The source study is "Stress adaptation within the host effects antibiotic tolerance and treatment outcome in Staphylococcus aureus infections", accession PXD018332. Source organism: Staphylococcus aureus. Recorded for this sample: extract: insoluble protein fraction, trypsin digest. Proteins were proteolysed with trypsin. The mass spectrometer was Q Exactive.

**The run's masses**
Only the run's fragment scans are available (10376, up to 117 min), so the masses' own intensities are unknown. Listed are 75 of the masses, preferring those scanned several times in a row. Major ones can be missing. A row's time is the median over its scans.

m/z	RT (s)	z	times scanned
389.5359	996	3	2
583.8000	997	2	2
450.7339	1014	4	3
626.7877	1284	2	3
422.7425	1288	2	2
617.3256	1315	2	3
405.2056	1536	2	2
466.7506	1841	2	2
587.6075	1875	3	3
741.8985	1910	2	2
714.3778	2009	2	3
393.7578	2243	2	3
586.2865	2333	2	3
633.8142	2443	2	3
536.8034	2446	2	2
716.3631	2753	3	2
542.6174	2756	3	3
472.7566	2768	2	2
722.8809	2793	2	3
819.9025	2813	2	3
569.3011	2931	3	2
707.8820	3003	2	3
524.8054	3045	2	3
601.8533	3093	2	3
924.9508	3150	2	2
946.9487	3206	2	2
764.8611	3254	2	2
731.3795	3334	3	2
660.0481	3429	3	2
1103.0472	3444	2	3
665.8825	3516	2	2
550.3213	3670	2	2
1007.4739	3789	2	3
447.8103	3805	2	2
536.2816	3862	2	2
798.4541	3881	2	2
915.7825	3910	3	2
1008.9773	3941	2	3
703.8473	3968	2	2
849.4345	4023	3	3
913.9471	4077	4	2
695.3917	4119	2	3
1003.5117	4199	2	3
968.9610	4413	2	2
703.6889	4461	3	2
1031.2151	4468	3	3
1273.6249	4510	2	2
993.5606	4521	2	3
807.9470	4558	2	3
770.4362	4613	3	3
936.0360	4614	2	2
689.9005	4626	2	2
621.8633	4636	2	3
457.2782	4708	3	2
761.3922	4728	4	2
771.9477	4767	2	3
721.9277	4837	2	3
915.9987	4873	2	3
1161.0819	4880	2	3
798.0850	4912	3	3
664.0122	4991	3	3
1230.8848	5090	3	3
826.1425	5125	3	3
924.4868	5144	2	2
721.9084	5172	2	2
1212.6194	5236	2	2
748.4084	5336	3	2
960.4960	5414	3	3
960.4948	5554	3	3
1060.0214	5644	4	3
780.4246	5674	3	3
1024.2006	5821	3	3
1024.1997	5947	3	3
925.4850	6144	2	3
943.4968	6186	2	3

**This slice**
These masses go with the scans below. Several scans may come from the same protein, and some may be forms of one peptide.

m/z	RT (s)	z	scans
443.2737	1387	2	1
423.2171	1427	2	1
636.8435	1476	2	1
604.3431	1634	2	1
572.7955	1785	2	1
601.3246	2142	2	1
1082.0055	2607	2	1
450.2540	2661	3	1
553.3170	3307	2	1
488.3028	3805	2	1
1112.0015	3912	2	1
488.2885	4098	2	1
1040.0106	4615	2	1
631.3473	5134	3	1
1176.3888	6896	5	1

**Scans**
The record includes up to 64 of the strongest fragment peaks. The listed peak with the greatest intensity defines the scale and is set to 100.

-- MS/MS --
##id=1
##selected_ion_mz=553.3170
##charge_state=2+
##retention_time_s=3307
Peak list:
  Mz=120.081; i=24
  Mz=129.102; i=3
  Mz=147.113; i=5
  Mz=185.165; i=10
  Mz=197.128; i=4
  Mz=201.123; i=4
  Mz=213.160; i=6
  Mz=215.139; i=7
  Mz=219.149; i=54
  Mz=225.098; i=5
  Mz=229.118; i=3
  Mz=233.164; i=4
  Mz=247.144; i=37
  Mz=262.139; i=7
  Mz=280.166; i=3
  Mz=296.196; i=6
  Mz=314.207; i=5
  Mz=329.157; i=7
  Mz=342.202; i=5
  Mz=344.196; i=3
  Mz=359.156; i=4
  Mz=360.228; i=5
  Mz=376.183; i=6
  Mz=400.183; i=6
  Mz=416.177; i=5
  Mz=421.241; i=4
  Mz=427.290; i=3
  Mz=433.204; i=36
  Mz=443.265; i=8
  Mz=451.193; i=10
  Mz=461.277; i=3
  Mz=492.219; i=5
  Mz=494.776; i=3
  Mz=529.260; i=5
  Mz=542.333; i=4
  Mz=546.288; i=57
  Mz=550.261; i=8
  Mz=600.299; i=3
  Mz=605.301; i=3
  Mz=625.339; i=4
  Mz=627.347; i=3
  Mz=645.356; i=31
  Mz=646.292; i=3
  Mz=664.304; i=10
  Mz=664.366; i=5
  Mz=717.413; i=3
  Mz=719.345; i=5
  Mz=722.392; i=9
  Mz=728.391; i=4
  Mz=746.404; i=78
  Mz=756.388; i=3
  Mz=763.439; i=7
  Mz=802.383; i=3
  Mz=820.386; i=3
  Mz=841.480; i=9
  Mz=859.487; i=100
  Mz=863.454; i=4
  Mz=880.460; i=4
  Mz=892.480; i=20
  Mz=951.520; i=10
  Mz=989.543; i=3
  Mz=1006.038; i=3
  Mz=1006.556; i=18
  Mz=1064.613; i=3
Peptide: VFLTVLGNDK 99%
From: Ribosome-binding factor A (rbfA, P65966)
Fragment matches:
y1 +K	147.113
y2 +D	262.139
y3 +N	376.183
y4 +G	433.204
y5 +L	546.288
y6 +V	645.356
y7 +T	746.404
y8 +L	859.487
y9 +F	1006.556
b2 +VF	247.144
b3 +L	360.228
b4 +T	461.277
y1-H2O	129.102
y3-NH3	359.156
y4-NH3	416.177
y5-NH3	529.260
y6-H2O	627.347
y7-H2O	728.391
y8-H2O	841.480
y8-H2O++	421.241
y9-H2O++	494.776
b4-H2O	443.265
b5-H2O	542.333
a2	219.149
VL-CO internal	185.165
LT-H2O internal	197.128
TV internal	201.123
VL internal	213.160
LT internal	215.139
LTV-H2O internal	296.196
LTV internal	314.207
LGND internal	400.183
LTVL internal	427.290
imm. F	120.081

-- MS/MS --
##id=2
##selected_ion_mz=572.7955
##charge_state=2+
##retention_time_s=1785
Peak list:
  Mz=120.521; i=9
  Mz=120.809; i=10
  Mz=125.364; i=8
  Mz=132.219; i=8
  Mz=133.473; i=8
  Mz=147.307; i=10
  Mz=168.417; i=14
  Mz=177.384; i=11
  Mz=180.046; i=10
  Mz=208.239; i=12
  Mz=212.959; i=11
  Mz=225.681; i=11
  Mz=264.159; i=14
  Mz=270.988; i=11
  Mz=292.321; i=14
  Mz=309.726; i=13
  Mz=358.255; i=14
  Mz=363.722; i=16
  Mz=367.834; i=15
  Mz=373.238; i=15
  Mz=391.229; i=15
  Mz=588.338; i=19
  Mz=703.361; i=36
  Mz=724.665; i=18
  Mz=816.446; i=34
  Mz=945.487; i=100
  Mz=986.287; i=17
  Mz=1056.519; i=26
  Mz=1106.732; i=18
Peptide: AQELDELQAK 90%
From: Glutamyl-tRNA(Gln) amidotransferase subunit A (gatA, P63488)
Fragment matches:
y5	588.338
y6 +D	703.361
y7 +L	816.446
y8 +E	945.487
y9-NH3	1056.519

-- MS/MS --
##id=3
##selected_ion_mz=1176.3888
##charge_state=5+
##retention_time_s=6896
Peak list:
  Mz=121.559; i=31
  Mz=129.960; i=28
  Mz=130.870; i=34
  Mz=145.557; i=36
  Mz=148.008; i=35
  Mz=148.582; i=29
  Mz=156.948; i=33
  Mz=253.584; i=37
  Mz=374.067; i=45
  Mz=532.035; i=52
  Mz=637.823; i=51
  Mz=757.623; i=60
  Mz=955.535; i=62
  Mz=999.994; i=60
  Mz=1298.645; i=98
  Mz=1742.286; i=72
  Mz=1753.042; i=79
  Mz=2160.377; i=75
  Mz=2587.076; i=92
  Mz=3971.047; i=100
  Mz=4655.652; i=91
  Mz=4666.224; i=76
Peptide: unknown

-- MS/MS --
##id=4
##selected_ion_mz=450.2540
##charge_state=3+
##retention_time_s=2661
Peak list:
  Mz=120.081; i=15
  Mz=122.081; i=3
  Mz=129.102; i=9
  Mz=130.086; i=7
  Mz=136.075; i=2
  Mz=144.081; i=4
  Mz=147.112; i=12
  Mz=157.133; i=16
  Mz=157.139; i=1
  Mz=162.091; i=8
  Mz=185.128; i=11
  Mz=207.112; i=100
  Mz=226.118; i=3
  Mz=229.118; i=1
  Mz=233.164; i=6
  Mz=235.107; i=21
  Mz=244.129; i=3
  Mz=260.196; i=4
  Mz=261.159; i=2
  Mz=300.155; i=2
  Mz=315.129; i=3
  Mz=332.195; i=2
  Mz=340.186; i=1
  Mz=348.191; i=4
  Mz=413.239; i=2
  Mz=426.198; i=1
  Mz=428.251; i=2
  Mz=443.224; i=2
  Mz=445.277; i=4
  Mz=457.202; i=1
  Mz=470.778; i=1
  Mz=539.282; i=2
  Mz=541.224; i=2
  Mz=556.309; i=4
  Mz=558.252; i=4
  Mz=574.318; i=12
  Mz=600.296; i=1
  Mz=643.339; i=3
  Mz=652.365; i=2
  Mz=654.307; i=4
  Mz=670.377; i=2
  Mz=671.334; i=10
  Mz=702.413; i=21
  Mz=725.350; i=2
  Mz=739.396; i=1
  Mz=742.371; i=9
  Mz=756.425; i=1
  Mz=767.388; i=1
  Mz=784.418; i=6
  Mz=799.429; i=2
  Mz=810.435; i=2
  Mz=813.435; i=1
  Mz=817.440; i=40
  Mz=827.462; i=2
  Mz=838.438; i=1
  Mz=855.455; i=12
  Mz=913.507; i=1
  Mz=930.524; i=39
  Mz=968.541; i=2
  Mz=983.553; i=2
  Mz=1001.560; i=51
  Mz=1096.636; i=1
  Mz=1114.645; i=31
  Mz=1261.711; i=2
Peptide: SFLALDKENAIK 99%
From: Glutamyl-tRNA(Gln) amidotransferase subunit A (gatA, P63488)
Fragment matches:
y1 +K	147.112
y2 +I	260.196
y4 +NA	445.277
y5 +E	574.318
y6 +K	702.413
y7 +D	817.440
y8 +L	930.524
y9 +A	1001.560
y10 +L	1114.645
y11 +F	1261.711
b2 +SF	235.107
b3 +L	348.191
y1-H2O	129.102
y1-NH3	130.086
y4-NH3	428.251
y5-H2O	556.309
y7-H2O	799.429
y9-H2O	983.553
y10-H2O	1096.636
a2	207.112
LA-CO internal	157.133
LA internal	185.128
LD internal	229.118
FL-CO internal	233.164
DK internal	244.129
FL internal	261.159
ALD internal	300.155
ENA internal	315.129
FLA internal	332.195
LALD internal	413.239
KENA internal	443.224
imm. F	120.081

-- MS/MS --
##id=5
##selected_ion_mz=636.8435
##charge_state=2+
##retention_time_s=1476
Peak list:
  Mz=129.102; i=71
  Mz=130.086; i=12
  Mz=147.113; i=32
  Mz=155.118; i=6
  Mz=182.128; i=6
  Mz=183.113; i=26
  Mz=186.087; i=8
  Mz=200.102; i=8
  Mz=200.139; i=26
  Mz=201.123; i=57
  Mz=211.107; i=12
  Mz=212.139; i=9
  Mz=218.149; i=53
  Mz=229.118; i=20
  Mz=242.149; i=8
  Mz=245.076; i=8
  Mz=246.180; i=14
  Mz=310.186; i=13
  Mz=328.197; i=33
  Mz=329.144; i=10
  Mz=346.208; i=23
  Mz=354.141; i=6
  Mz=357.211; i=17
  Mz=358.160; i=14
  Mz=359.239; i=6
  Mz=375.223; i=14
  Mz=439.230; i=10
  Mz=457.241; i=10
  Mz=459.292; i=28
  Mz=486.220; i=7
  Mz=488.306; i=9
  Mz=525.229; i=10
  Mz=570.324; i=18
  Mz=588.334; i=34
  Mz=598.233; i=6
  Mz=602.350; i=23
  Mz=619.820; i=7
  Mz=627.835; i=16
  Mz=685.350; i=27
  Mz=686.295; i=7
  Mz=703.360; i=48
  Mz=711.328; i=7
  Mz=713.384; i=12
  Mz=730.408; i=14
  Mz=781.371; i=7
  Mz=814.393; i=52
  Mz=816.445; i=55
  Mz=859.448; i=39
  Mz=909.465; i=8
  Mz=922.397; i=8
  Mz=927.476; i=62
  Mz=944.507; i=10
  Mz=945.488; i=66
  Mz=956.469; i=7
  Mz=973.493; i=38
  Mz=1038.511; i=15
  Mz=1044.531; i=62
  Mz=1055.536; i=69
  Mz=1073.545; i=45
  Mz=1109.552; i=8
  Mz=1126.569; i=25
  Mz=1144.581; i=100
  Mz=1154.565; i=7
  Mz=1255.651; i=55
Compared with scan 2, the neutral mass is about 128.10 Da heavier. The peaks in common include that scan's y5, y6, y7 and y8.
Peptide: KAQELDELQAK 99%
From: Glutamyl-tRNA(Gln) amidotransferase subunit A (gatA, P63488)
Fragment matches:
y1 +K	147.113
y2 +A	218.149
y3 +Q	346.208
y4 +L	459.292
y5 +E	588.334
y6 +D	703.360
y7 +L	816.445
y8 +E	945.488
y9 +Q	1073.545
y10 +A	1144.581
b2 +KA	200.139
b3 +Q	328.197
b4 +E	457.241
b5 +L	570.324
b6 +D	685.350
b7 +E	814.393
b8 +L	927.476
b9 +Q	1055.536
b10 +A	1126.569
y1-H2O	129.102
y1-NH3	130.086
y2-NH3	201.123
b2-H2O	182.128
b2-NH3	183.113
b3-H2O	310.186
b4-H2O	439.230
b8-H2O	909.465
b9-NH3	1038.511
b10-NH3	1109.552
precursor-H2O++	627.835
AQ internal	200.102
LQ internal	242.149
DE internal	245.076
AQE internal	329.144
ELD internal	358.160
QELD internal	486.220
Probably mixed in: EVANEQNIEVK, 2+, precursor 636.82. Ions: b2 229.118, y2 246.180, y3 375.223, y4 488.306, y5 602.350, y6 730.408, y7 859.448, y8 973.493, y9 1044.531

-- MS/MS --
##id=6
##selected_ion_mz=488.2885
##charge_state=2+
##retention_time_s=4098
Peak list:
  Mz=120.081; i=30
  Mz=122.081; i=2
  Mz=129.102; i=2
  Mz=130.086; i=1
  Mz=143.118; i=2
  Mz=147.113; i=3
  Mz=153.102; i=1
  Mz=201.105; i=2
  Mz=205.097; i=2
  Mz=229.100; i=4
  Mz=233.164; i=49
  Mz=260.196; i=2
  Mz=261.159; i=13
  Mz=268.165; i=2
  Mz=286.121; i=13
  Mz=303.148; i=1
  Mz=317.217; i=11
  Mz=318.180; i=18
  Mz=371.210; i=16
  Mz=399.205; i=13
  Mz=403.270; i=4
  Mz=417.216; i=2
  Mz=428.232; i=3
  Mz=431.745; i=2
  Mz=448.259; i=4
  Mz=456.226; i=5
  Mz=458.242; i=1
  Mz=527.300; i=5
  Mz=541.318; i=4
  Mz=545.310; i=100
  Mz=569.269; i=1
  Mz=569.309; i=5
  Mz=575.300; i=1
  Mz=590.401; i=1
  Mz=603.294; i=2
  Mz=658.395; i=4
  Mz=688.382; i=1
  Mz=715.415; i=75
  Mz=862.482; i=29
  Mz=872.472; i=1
Peptide: LFGIPMGIK 99%
From: Glutamyl-tRNA(Gln) amidotransferase subunit A (gatA, P63488)
Fragment matches:
y1 +K	147.113
y2 +I	260.196
y3 +G	317.217
y4 +M	448.259
y5 +P	545.310
y6 +I	658.395
y7 +G	715.415
y8 +F	862.482
y8++	431.745
b2 +LF	261.159
b3 +G	318.180
y1-H2O	129.102
y1-NH3	130.086
a2	233.164
PM-CO internal	201.105
FG internal	205.097
PM internal	229.100
GIP internal	268.165
PMG internal	286.121
GIPM internal	399.205
imm. F	120.081

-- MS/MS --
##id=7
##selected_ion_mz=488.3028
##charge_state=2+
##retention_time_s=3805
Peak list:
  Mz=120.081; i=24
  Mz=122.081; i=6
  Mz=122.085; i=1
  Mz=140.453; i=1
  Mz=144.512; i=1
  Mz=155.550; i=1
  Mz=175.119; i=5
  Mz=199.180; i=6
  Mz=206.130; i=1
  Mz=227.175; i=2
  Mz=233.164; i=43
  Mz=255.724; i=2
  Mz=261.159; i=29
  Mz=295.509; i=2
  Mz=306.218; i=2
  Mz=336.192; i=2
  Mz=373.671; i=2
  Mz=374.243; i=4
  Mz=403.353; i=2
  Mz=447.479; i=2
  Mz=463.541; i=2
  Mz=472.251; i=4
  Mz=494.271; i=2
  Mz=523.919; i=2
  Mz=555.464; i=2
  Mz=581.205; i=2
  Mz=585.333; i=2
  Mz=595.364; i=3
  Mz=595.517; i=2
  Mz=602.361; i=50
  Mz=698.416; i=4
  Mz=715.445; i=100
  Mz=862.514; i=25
Peptide: LFLINSLR 50%; IFLINSLR 50%
I/L variants: identical fragment masses.
From: Aminodeoxychorismate lyase (EIH03_06400, A0AB37XVL4)
Fragment matches (first sequence):
y1 +R	175.119
y5	602.361
y6 +L	715.445
y7 +F	862.514
b2 +LF	261.159
b3 +L	374.243
y4-NH3	472.251
y5-NH3	585.333
y6-NH3	698.416
a2	233.164
LI-CO internal	199.180
LI internal	227.175
imm. F	120.081

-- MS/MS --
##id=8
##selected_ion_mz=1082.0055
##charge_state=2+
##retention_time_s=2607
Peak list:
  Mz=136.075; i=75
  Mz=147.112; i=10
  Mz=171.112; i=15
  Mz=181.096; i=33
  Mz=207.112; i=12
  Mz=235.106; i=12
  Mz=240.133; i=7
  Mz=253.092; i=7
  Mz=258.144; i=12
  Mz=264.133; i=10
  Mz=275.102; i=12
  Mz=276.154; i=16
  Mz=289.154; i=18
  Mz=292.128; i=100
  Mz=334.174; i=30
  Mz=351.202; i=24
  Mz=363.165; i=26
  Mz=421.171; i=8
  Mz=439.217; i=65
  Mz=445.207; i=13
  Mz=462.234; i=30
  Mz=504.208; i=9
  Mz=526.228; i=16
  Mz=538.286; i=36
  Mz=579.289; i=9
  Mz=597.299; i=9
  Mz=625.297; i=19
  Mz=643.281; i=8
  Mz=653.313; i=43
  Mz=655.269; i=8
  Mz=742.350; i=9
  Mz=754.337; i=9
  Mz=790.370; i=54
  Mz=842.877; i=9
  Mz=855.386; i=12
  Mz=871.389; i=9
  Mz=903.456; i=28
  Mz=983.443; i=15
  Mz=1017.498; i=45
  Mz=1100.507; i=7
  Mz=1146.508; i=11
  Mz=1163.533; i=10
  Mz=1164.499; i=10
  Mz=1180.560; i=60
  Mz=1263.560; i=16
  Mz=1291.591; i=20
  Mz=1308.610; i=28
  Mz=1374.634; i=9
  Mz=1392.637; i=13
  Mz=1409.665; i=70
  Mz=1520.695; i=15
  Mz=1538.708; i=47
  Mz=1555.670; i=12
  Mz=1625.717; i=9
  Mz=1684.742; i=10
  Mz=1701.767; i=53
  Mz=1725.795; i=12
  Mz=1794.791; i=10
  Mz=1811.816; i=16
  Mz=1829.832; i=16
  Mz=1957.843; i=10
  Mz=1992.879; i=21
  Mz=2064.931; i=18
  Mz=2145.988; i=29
Peptide: VAYQYETQYNLHDVYEK 99%
From: Glutamyl-tRNA(Gln) amidotransferase subunit A (gatA, P63488)
Fragment matches:
y1 +K	147.112
y2 +E	276.154
y3 +Y	439.217
y4 +V	538.286
y5 +D	653.313
y6 +H	790.370
y7 +L	903.456
y8 +N	1017.498
y9 +Y	1180.560
y10 +Q	1308.610
y11 +T	1409.665
y12 +E	1538.708
y13 +Y	1701.767
y14 +Q	1829.832
y15 +Y	1992.879
b2 +VA	171.112
b3 +Y	334.174
b4 +Q	462.234
b5 +Y	625.297
b6 +E	754.337
b7 +T	855.386
b8 +Q	983.443
b9 +Y	1146.508
b13	1625.717
y2-H2O	258.144
y9-NH3	1163.533
y10-NH3	1291.591
y11-NH3	1392.637
y12-H2O	1520.695
y13-NH3	1684.742
y13-NH3++	842.877
y14-H2O	1811.816
b4-NH3	445.207
a5	597.299
AY-CO internal	207.112
AY internal	235.106
HD internal	253.092
YQ-CO internal	264.133
YQ internal	292.128
AYQ internal	363.165
QYE internal	421.171
AYQY internal	526.228
imm. Y	136.075

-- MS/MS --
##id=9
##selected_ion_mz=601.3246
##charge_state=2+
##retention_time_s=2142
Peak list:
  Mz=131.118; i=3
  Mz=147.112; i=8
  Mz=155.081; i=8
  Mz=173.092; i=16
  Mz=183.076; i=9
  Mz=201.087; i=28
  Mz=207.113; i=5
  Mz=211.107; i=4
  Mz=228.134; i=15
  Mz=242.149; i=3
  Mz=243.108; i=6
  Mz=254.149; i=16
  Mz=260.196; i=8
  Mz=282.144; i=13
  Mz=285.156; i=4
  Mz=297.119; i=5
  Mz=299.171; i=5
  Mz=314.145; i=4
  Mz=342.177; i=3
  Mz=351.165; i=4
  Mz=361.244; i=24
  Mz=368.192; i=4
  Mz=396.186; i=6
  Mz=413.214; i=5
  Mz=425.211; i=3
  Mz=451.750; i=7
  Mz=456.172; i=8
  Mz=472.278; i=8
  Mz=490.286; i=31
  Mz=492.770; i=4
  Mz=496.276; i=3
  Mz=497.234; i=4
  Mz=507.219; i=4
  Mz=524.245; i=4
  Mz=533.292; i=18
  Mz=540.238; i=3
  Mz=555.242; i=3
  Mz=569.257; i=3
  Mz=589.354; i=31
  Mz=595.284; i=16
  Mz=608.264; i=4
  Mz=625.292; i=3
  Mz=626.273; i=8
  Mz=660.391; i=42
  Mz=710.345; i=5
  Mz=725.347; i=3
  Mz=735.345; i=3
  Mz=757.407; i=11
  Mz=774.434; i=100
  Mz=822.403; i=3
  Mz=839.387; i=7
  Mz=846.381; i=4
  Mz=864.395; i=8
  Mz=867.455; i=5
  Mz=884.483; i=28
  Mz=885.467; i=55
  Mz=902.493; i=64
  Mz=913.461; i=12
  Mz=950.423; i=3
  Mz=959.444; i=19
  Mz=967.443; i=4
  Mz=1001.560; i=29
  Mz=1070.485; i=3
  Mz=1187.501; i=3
Peptide: EAVQNAVETLK 99%
From: Glutamyl-tRNA(Gln) amidotransferase subunit A (gatA, P63488)
Fragment matches:
y1 +K	147.112
y2 +L	260.196
y3 +T	361.244
y4 +E	490.286
y5 +V	589.354
y6 +A	660.391
y7 +N	774.434
y8 +Q	902.493
y8++	451.750
y9 +V	1001.560
b2 +EA	201.087
y4-H2O	472.278
y7-NH3	757.407
y8-H2O	884.483
y8-NH3	885.467
y9-NH3++	492.770
b2-H2O	183.076
b3-H2O	282.144
b5-H2O	524.245
b6-H2O	595.284
a2	173.092
VQ internal	228.134
QN internal	243.108
NAV internal	285.156
AVQ internal	299.171
QNA internal	314.145
VQN internal	342.177
AVQN internal	413.214
Probably mixed in: SFQEAVDSYR, 2+, precursor 601.28. Ions: y3 425.211, y4 540.238, y6 710.345, y7 839.387, y8 967.443

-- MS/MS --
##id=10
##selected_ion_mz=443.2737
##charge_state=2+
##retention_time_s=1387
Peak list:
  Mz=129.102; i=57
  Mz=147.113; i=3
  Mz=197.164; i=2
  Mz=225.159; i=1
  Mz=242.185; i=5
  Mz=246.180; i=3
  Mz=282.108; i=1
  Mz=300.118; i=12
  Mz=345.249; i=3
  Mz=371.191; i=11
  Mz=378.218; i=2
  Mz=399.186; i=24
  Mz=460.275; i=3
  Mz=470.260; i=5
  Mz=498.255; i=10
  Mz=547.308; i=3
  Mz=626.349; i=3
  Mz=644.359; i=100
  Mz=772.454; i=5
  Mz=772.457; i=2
Peptide: IKPSDVVK 99%
From: Glutamyl-tRNA(Gln) amidotransferase subunit A (gatA, P63488)
Fragment matches:
y1 +K	147.113
y2 +V	246.180
y3 +V	345.249
y4 +D	460.275
y5 +S	547.308
y6 +P	644.359
y7 +K	772.457
b2 +IK	242.185
y1-H2O	129.102
y6-H2O	626.349
y7-NH3++	378.218
b2-NH3	225.159
PSD-H2O internal	282.108
PSD internal	300.118
PSDV internal	399.186
PSDVV internal	498.255

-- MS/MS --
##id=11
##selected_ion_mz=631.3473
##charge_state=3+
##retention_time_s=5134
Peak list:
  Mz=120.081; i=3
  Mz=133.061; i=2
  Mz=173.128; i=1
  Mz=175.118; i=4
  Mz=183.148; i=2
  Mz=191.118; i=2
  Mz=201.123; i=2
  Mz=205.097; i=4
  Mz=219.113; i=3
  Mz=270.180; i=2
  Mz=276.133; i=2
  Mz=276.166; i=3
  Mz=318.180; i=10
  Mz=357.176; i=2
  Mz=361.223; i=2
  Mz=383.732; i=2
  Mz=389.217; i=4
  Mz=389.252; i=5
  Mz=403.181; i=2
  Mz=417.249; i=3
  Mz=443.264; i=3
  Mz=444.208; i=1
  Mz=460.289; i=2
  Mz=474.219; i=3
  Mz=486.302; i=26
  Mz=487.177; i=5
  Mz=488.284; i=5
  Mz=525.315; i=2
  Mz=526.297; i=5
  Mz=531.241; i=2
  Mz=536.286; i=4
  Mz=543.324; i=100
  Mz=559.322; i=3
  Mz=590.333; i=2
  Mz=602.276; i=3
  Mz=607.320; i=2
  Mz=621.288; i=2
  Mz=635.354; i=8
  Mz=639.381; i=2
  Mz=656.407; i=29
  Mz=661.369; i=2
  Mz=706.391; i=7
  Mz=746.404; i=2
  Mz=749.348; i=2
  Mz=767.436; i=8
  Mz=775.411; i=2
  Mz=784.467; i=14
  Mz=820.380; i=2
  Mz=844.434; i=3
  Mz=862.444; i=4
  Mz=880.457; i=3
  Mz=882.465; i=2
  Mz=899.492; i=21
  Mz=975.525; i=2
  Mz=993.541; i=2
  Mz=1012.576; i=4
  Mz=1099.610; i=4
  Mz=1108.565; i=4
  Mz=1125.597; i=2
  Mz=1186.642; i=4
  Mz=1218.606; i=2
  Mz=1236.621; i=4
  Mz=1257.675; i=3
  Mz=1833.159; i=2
Peptide: FGLVAFASSLDQIGPLTR 99%
From: Glutamyl-tRNA(Gln) amidotransferase subunit A (gatA, P63488)
Fragment matches:
y1 +R	175.118
y2 +T	276.166
y3 +L	389.252
y4 +P	486.302
y5 +G	543.324
y6 +I	656.407
y7 +Q	784.467
y8 +D	899.492
y9 +L	1012.576
y10 +S	1099.610
y11 +S	1186.642
y12 +A	1257.675
b2 +FG	205.097
b3 +L	318.180
b4 +V	417.249
b5 +A	488.284
b6 +F	635.354
b7 +A	706.391
b9 +SS	880.457
b10 +L	993.541
b11 +D	1108.565
b12 +Q	1236.621
y5-H2O	525.315
y5-NH3	526.297
y6-NH3	639.381
y7-NH3	767.436
y7-H2O++	383.732
y8-NH3	882.465
b8-H2O	775.411
b9-H2O	862.444
b10-H2O	975.525
b12-H2O	1218.606
a5	460.289
SL-CO internal	173.128
AF-CO internal	191.118
SL internal	201.123
AF internal	219.113
GLV internal	270.180
LDQ internal	357.176
VAFA internal	389.217
SSLD internal	403.181
SLDQ internal	444.208
imm. F	120.081

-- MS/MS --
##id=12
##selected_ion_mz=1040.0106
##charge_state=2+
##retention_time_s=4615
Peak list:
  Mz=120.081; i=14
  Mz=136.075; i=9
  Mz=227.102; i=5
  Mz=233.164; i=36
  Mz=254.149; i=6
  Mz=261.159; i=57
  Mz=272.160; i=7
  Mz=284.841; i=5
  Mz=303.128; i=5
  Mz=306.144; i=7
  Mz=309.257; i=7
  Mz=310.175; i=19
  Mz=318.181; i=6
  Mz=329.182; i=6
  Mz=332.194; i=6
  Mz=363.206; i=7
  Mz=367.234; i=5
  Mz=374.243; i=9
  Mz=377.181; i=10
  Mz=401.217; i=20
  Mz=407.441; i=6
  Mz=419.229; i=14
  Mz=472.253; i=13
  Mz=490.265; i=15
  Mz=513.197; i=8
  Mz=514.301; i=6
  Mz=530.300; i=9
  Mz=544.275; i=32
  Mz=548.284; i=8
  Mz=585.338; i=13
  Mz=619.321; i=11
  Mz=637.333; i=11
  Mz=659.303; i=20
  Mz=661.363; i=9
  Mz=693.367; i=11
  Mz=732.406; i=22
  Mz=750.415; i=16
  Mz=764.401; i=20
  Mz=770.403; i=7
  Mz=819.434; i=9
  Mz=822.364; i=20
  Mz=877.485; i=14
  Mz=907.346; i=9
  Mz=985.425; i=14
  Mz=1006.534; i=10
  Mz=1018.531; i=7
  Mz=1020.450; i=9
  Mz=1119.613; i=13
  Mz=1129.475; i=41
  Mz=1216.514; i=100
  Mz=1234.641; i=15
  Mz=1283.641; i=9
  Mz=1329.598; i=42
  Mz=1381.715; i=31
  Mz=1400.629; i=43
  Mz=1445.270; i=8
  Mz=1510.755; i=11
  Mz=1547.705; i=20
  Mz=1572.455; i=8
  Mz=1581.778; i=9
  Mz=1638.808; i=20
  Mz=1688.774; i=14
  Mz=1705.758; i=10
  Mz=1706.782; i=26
Peptide: IFLGTFALSSGYYDAYYK 99%
From: Glutamyl-tRNA(Gln) amidotransferase subunit A (gatA, P63488)
Fragment matches:
y2 +YK	310.175
y4 +AY	544.275
y5 +D	659.303
y6 +Y	822.364
y7 +Y	985.425
y9 +SG	1129.475
y10 +S	1216.514
y11 +L	1329.598
y12 +A	1400.629
y13 +F	1547.705
y15 +GT	1705.758
b2 +IF	261.159
b3 +L	374.243
b7	750.415
b5-H2O	514.301
b6-H2O	661.363
b7-H2O	732.406
a2	233.164
LGT-H2O internal	254.149
LGT internal	272.160
GTF internal	306.144
FLG internal	318.181
FAL internal	332.194
GTFA internal	377.181
FLGT internal	419.229
YYDA internal	513.197
imm. F	120.081
imm. Y	136.075

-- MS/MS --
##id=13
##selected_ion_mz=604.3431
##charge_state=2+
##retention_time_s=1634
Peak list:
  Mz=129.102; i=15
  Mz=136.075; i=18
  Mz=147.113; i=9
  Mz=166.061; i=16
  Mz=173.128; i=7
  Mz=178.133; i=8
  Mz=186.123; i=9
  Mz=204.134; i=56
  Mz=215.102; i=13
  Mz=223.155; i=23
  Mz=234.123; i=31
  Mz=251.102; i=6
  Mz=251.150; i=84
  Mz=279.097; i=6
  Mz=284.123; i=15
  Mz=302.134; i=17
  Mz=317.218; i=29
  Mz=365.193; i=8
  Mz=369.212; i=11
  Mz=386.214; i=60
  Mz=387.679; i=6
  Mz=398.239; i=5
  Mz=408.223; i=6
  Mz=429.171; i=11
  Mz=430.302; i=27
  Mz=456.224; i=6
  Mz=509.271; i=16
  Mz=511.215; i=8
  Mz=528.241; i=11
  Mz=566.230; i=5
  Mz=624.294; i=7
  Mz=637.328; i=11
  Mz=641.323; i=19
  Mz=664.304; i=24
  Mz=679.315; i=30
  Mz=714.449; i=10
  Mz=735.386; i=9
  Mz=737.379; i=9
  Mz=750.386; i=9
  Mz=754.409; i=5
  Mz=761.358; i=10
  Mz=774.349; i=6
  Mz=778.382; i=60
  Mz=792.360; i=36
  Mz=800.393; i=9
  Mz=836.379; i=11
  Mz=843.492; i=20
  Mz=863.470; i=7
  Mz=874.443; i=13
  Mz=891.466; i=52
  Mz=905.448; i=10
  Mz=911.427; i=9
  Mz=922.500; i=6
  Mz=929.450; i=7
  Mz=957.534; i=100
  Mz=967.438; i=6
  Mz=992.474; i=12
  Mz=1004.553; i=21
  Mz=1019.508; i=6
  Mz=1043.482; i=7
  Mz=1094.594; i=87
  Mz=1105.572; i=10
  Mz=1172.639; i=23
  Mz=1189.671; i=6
Peptide: LHNENAVLIGK 99%
From: a variant or close relative of Glutamyl-tRNA(Gln) amidotransferase subunit A (gatA, P63488)
Fragment matches:
y1 +K	147.113
y2 +G	204.134
y3 +I	317.218
y4 +L	430.302
y7 +NAV	714.449
y8 +E	843.492
y9 +N	957.534
y10 +H	1094.594
b2 +LH	251.150
b3 +N	365.193
b6 +ENA	679.315
b7 +V	778.382
b8 +L	891.466
b9 +I	1004.553
y1-H2O	129.102
y2-H2O	186.123
b7-NH3	761.358
b8-NH3	874.443
a2	223.155
a7	750.386
a8	863.470
NAVL internal	398.239
NENA internal	429.171
Probably mixed in: VDSIQYDPNR, 2+, precursor 603.79. Ions: b2 215.102, b3 302.134, y3 386.214, y5 664.304, y6 792.360, y7 905.448, y8 992.474

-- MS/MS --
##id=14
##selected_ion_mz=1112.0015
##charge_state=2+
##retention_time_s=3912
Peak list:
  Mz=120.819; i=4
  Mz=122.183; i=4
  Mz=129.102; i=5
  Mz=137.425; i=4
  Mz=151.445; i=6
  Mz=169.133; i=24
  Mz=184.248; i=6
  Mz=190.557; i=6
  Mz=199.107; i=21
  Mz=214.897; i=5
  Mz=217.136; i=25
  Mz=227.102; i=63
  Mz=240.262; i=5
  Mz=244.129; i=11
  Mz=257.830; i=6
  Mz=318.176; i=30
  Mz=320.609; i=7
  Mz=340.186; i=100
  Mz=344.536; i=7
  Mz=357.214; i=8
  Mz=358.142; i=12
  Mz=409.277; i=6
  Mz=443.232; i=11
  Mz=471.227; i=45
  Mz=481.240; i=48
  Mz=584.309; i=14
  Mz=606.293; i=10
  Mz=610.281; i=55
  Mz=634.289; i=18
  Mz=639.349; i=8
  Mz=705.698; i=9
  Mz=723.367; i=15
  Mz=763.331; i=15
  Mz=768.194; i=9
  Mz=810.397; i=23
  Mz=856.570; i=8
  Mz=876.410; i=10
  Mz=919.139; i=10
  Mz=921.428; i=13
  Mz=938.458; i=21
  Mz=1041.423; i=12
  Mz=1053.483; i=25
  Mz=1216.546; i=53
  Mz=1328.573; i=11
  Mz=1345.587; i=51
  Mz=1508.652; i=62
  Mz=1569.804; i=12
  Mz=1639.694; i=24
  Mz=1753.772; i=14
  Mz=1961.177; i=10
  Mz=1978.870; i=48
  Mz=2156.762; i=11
Peptide: IMPELMYEYDQSIEYGNK 99%
From: Ribosome-binding factor A (rbfA, P65966)
Fragment matches:
y3 +GNK	318.176
y4 +Y	481.240
y5 +E	610.281
y6 +I	723.367
y7 +S	810.397
y8 +Q	938.458
y9 +D	1053.483
y10 +Y	1216.546
y11 +E	1345.587
y12 +Y	1508.652
y13 +M	1639.694
y16 +PEL	1978.870
b4	471.227
b5 +L	584.309
y1-H2O	129.102
y2-NH3	244.129
y8-NH3	921.428
y11-NH3	1328.573
a2	217.136
a4	443.232
PE-CO internal	199.107
PE internal	227.102
PEL internal	340.186
MPE internal	358.142
PELMY internal	634.289
PELMYE internal	763.331

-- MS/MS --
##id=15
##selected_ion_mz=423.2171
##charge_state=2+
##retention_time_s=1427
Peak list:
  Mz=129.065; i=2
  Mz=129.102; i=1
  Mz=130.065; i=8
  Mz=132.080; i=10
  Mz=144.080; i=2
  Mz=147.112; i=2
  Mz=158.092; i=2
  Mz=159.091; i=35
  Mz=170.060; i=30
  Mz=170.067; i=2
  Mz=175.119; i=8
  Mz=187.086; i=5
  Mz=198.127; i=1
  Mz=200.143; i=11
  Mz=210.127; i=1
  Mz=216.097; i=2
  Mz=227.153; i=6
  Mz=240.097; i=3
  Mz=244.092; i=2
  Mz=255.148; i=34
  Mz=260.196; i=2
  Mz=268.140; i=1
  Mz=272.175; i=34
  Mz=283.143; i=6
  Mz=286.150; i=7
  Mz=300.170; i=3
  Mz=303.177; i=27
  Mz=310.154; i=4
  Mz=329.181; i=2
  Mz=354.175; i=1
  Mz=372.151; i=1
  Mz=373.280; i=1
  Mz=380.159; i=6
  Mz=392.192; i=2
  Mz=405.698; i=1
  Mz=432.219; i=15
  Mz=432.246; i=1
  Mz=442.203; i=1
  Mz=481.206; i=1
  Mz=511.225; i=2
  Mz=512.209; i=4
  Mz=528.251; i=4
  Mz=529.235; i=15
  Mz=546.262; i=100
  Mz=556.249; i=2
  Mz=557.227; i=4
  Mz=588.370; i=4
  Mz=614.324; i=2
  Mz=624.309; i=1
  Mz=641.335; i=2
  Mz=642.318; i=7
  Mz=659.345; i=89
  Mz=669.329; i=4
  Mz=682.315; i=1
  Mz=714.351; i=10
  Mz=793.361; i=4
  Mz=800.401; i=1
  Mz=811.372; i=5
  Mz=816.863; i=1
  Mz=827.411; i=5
Peptide: unassigned

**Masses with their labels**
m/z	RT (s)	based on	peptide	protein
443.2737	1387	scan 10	IKPSDVVK	gatA
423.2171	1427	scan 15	unknown	-
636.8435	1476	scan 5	KAQELDELQAK	gatA
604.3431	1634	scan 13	LHNENAVLIGK	a variant or close relative of gatA
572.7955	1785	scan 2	AQELDELQAK	gatA
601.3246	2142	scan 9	EAVQNAVETLK	gatA
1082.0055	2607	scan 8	VAYQYETQYNLHDVYEK	gatA
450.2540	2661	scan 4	SFLALDKENAIK	gatA
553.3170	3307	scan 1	VFLTVLGNDK	rbfA
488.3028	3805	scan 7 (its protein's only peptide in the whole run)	LFLINSLR (I or L uncertain)	Aminodeoxychorismate lyase (A0AB37XVL4) (rests on one peptide)
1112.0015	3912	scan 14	IMPELMYEYDQSIEYGNK	rbfA
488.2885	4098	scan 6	LFGIPMGIK	gatA
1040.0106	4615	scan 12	IFLGTFALSSGYYDAYYK	gatA
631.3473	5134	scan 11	FGLVAFASSLDQIGPLTR	gatA
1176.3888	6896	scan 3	unknown	-

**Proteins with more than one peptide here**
- Scans 1 and 14: 2 peptides of Ribosome-binding factor A (rbfA, P65966). These scans cover residues 49-58 and 86-103 of its 116 residues.
- Scans 2, 4, 5, 6, 8, 9, 10, 11, 12 and 13: 10 peptides of Glutamyl-tRNA(Gln) amidotransferase subunit A (gatA, P63488) or of its close relatives.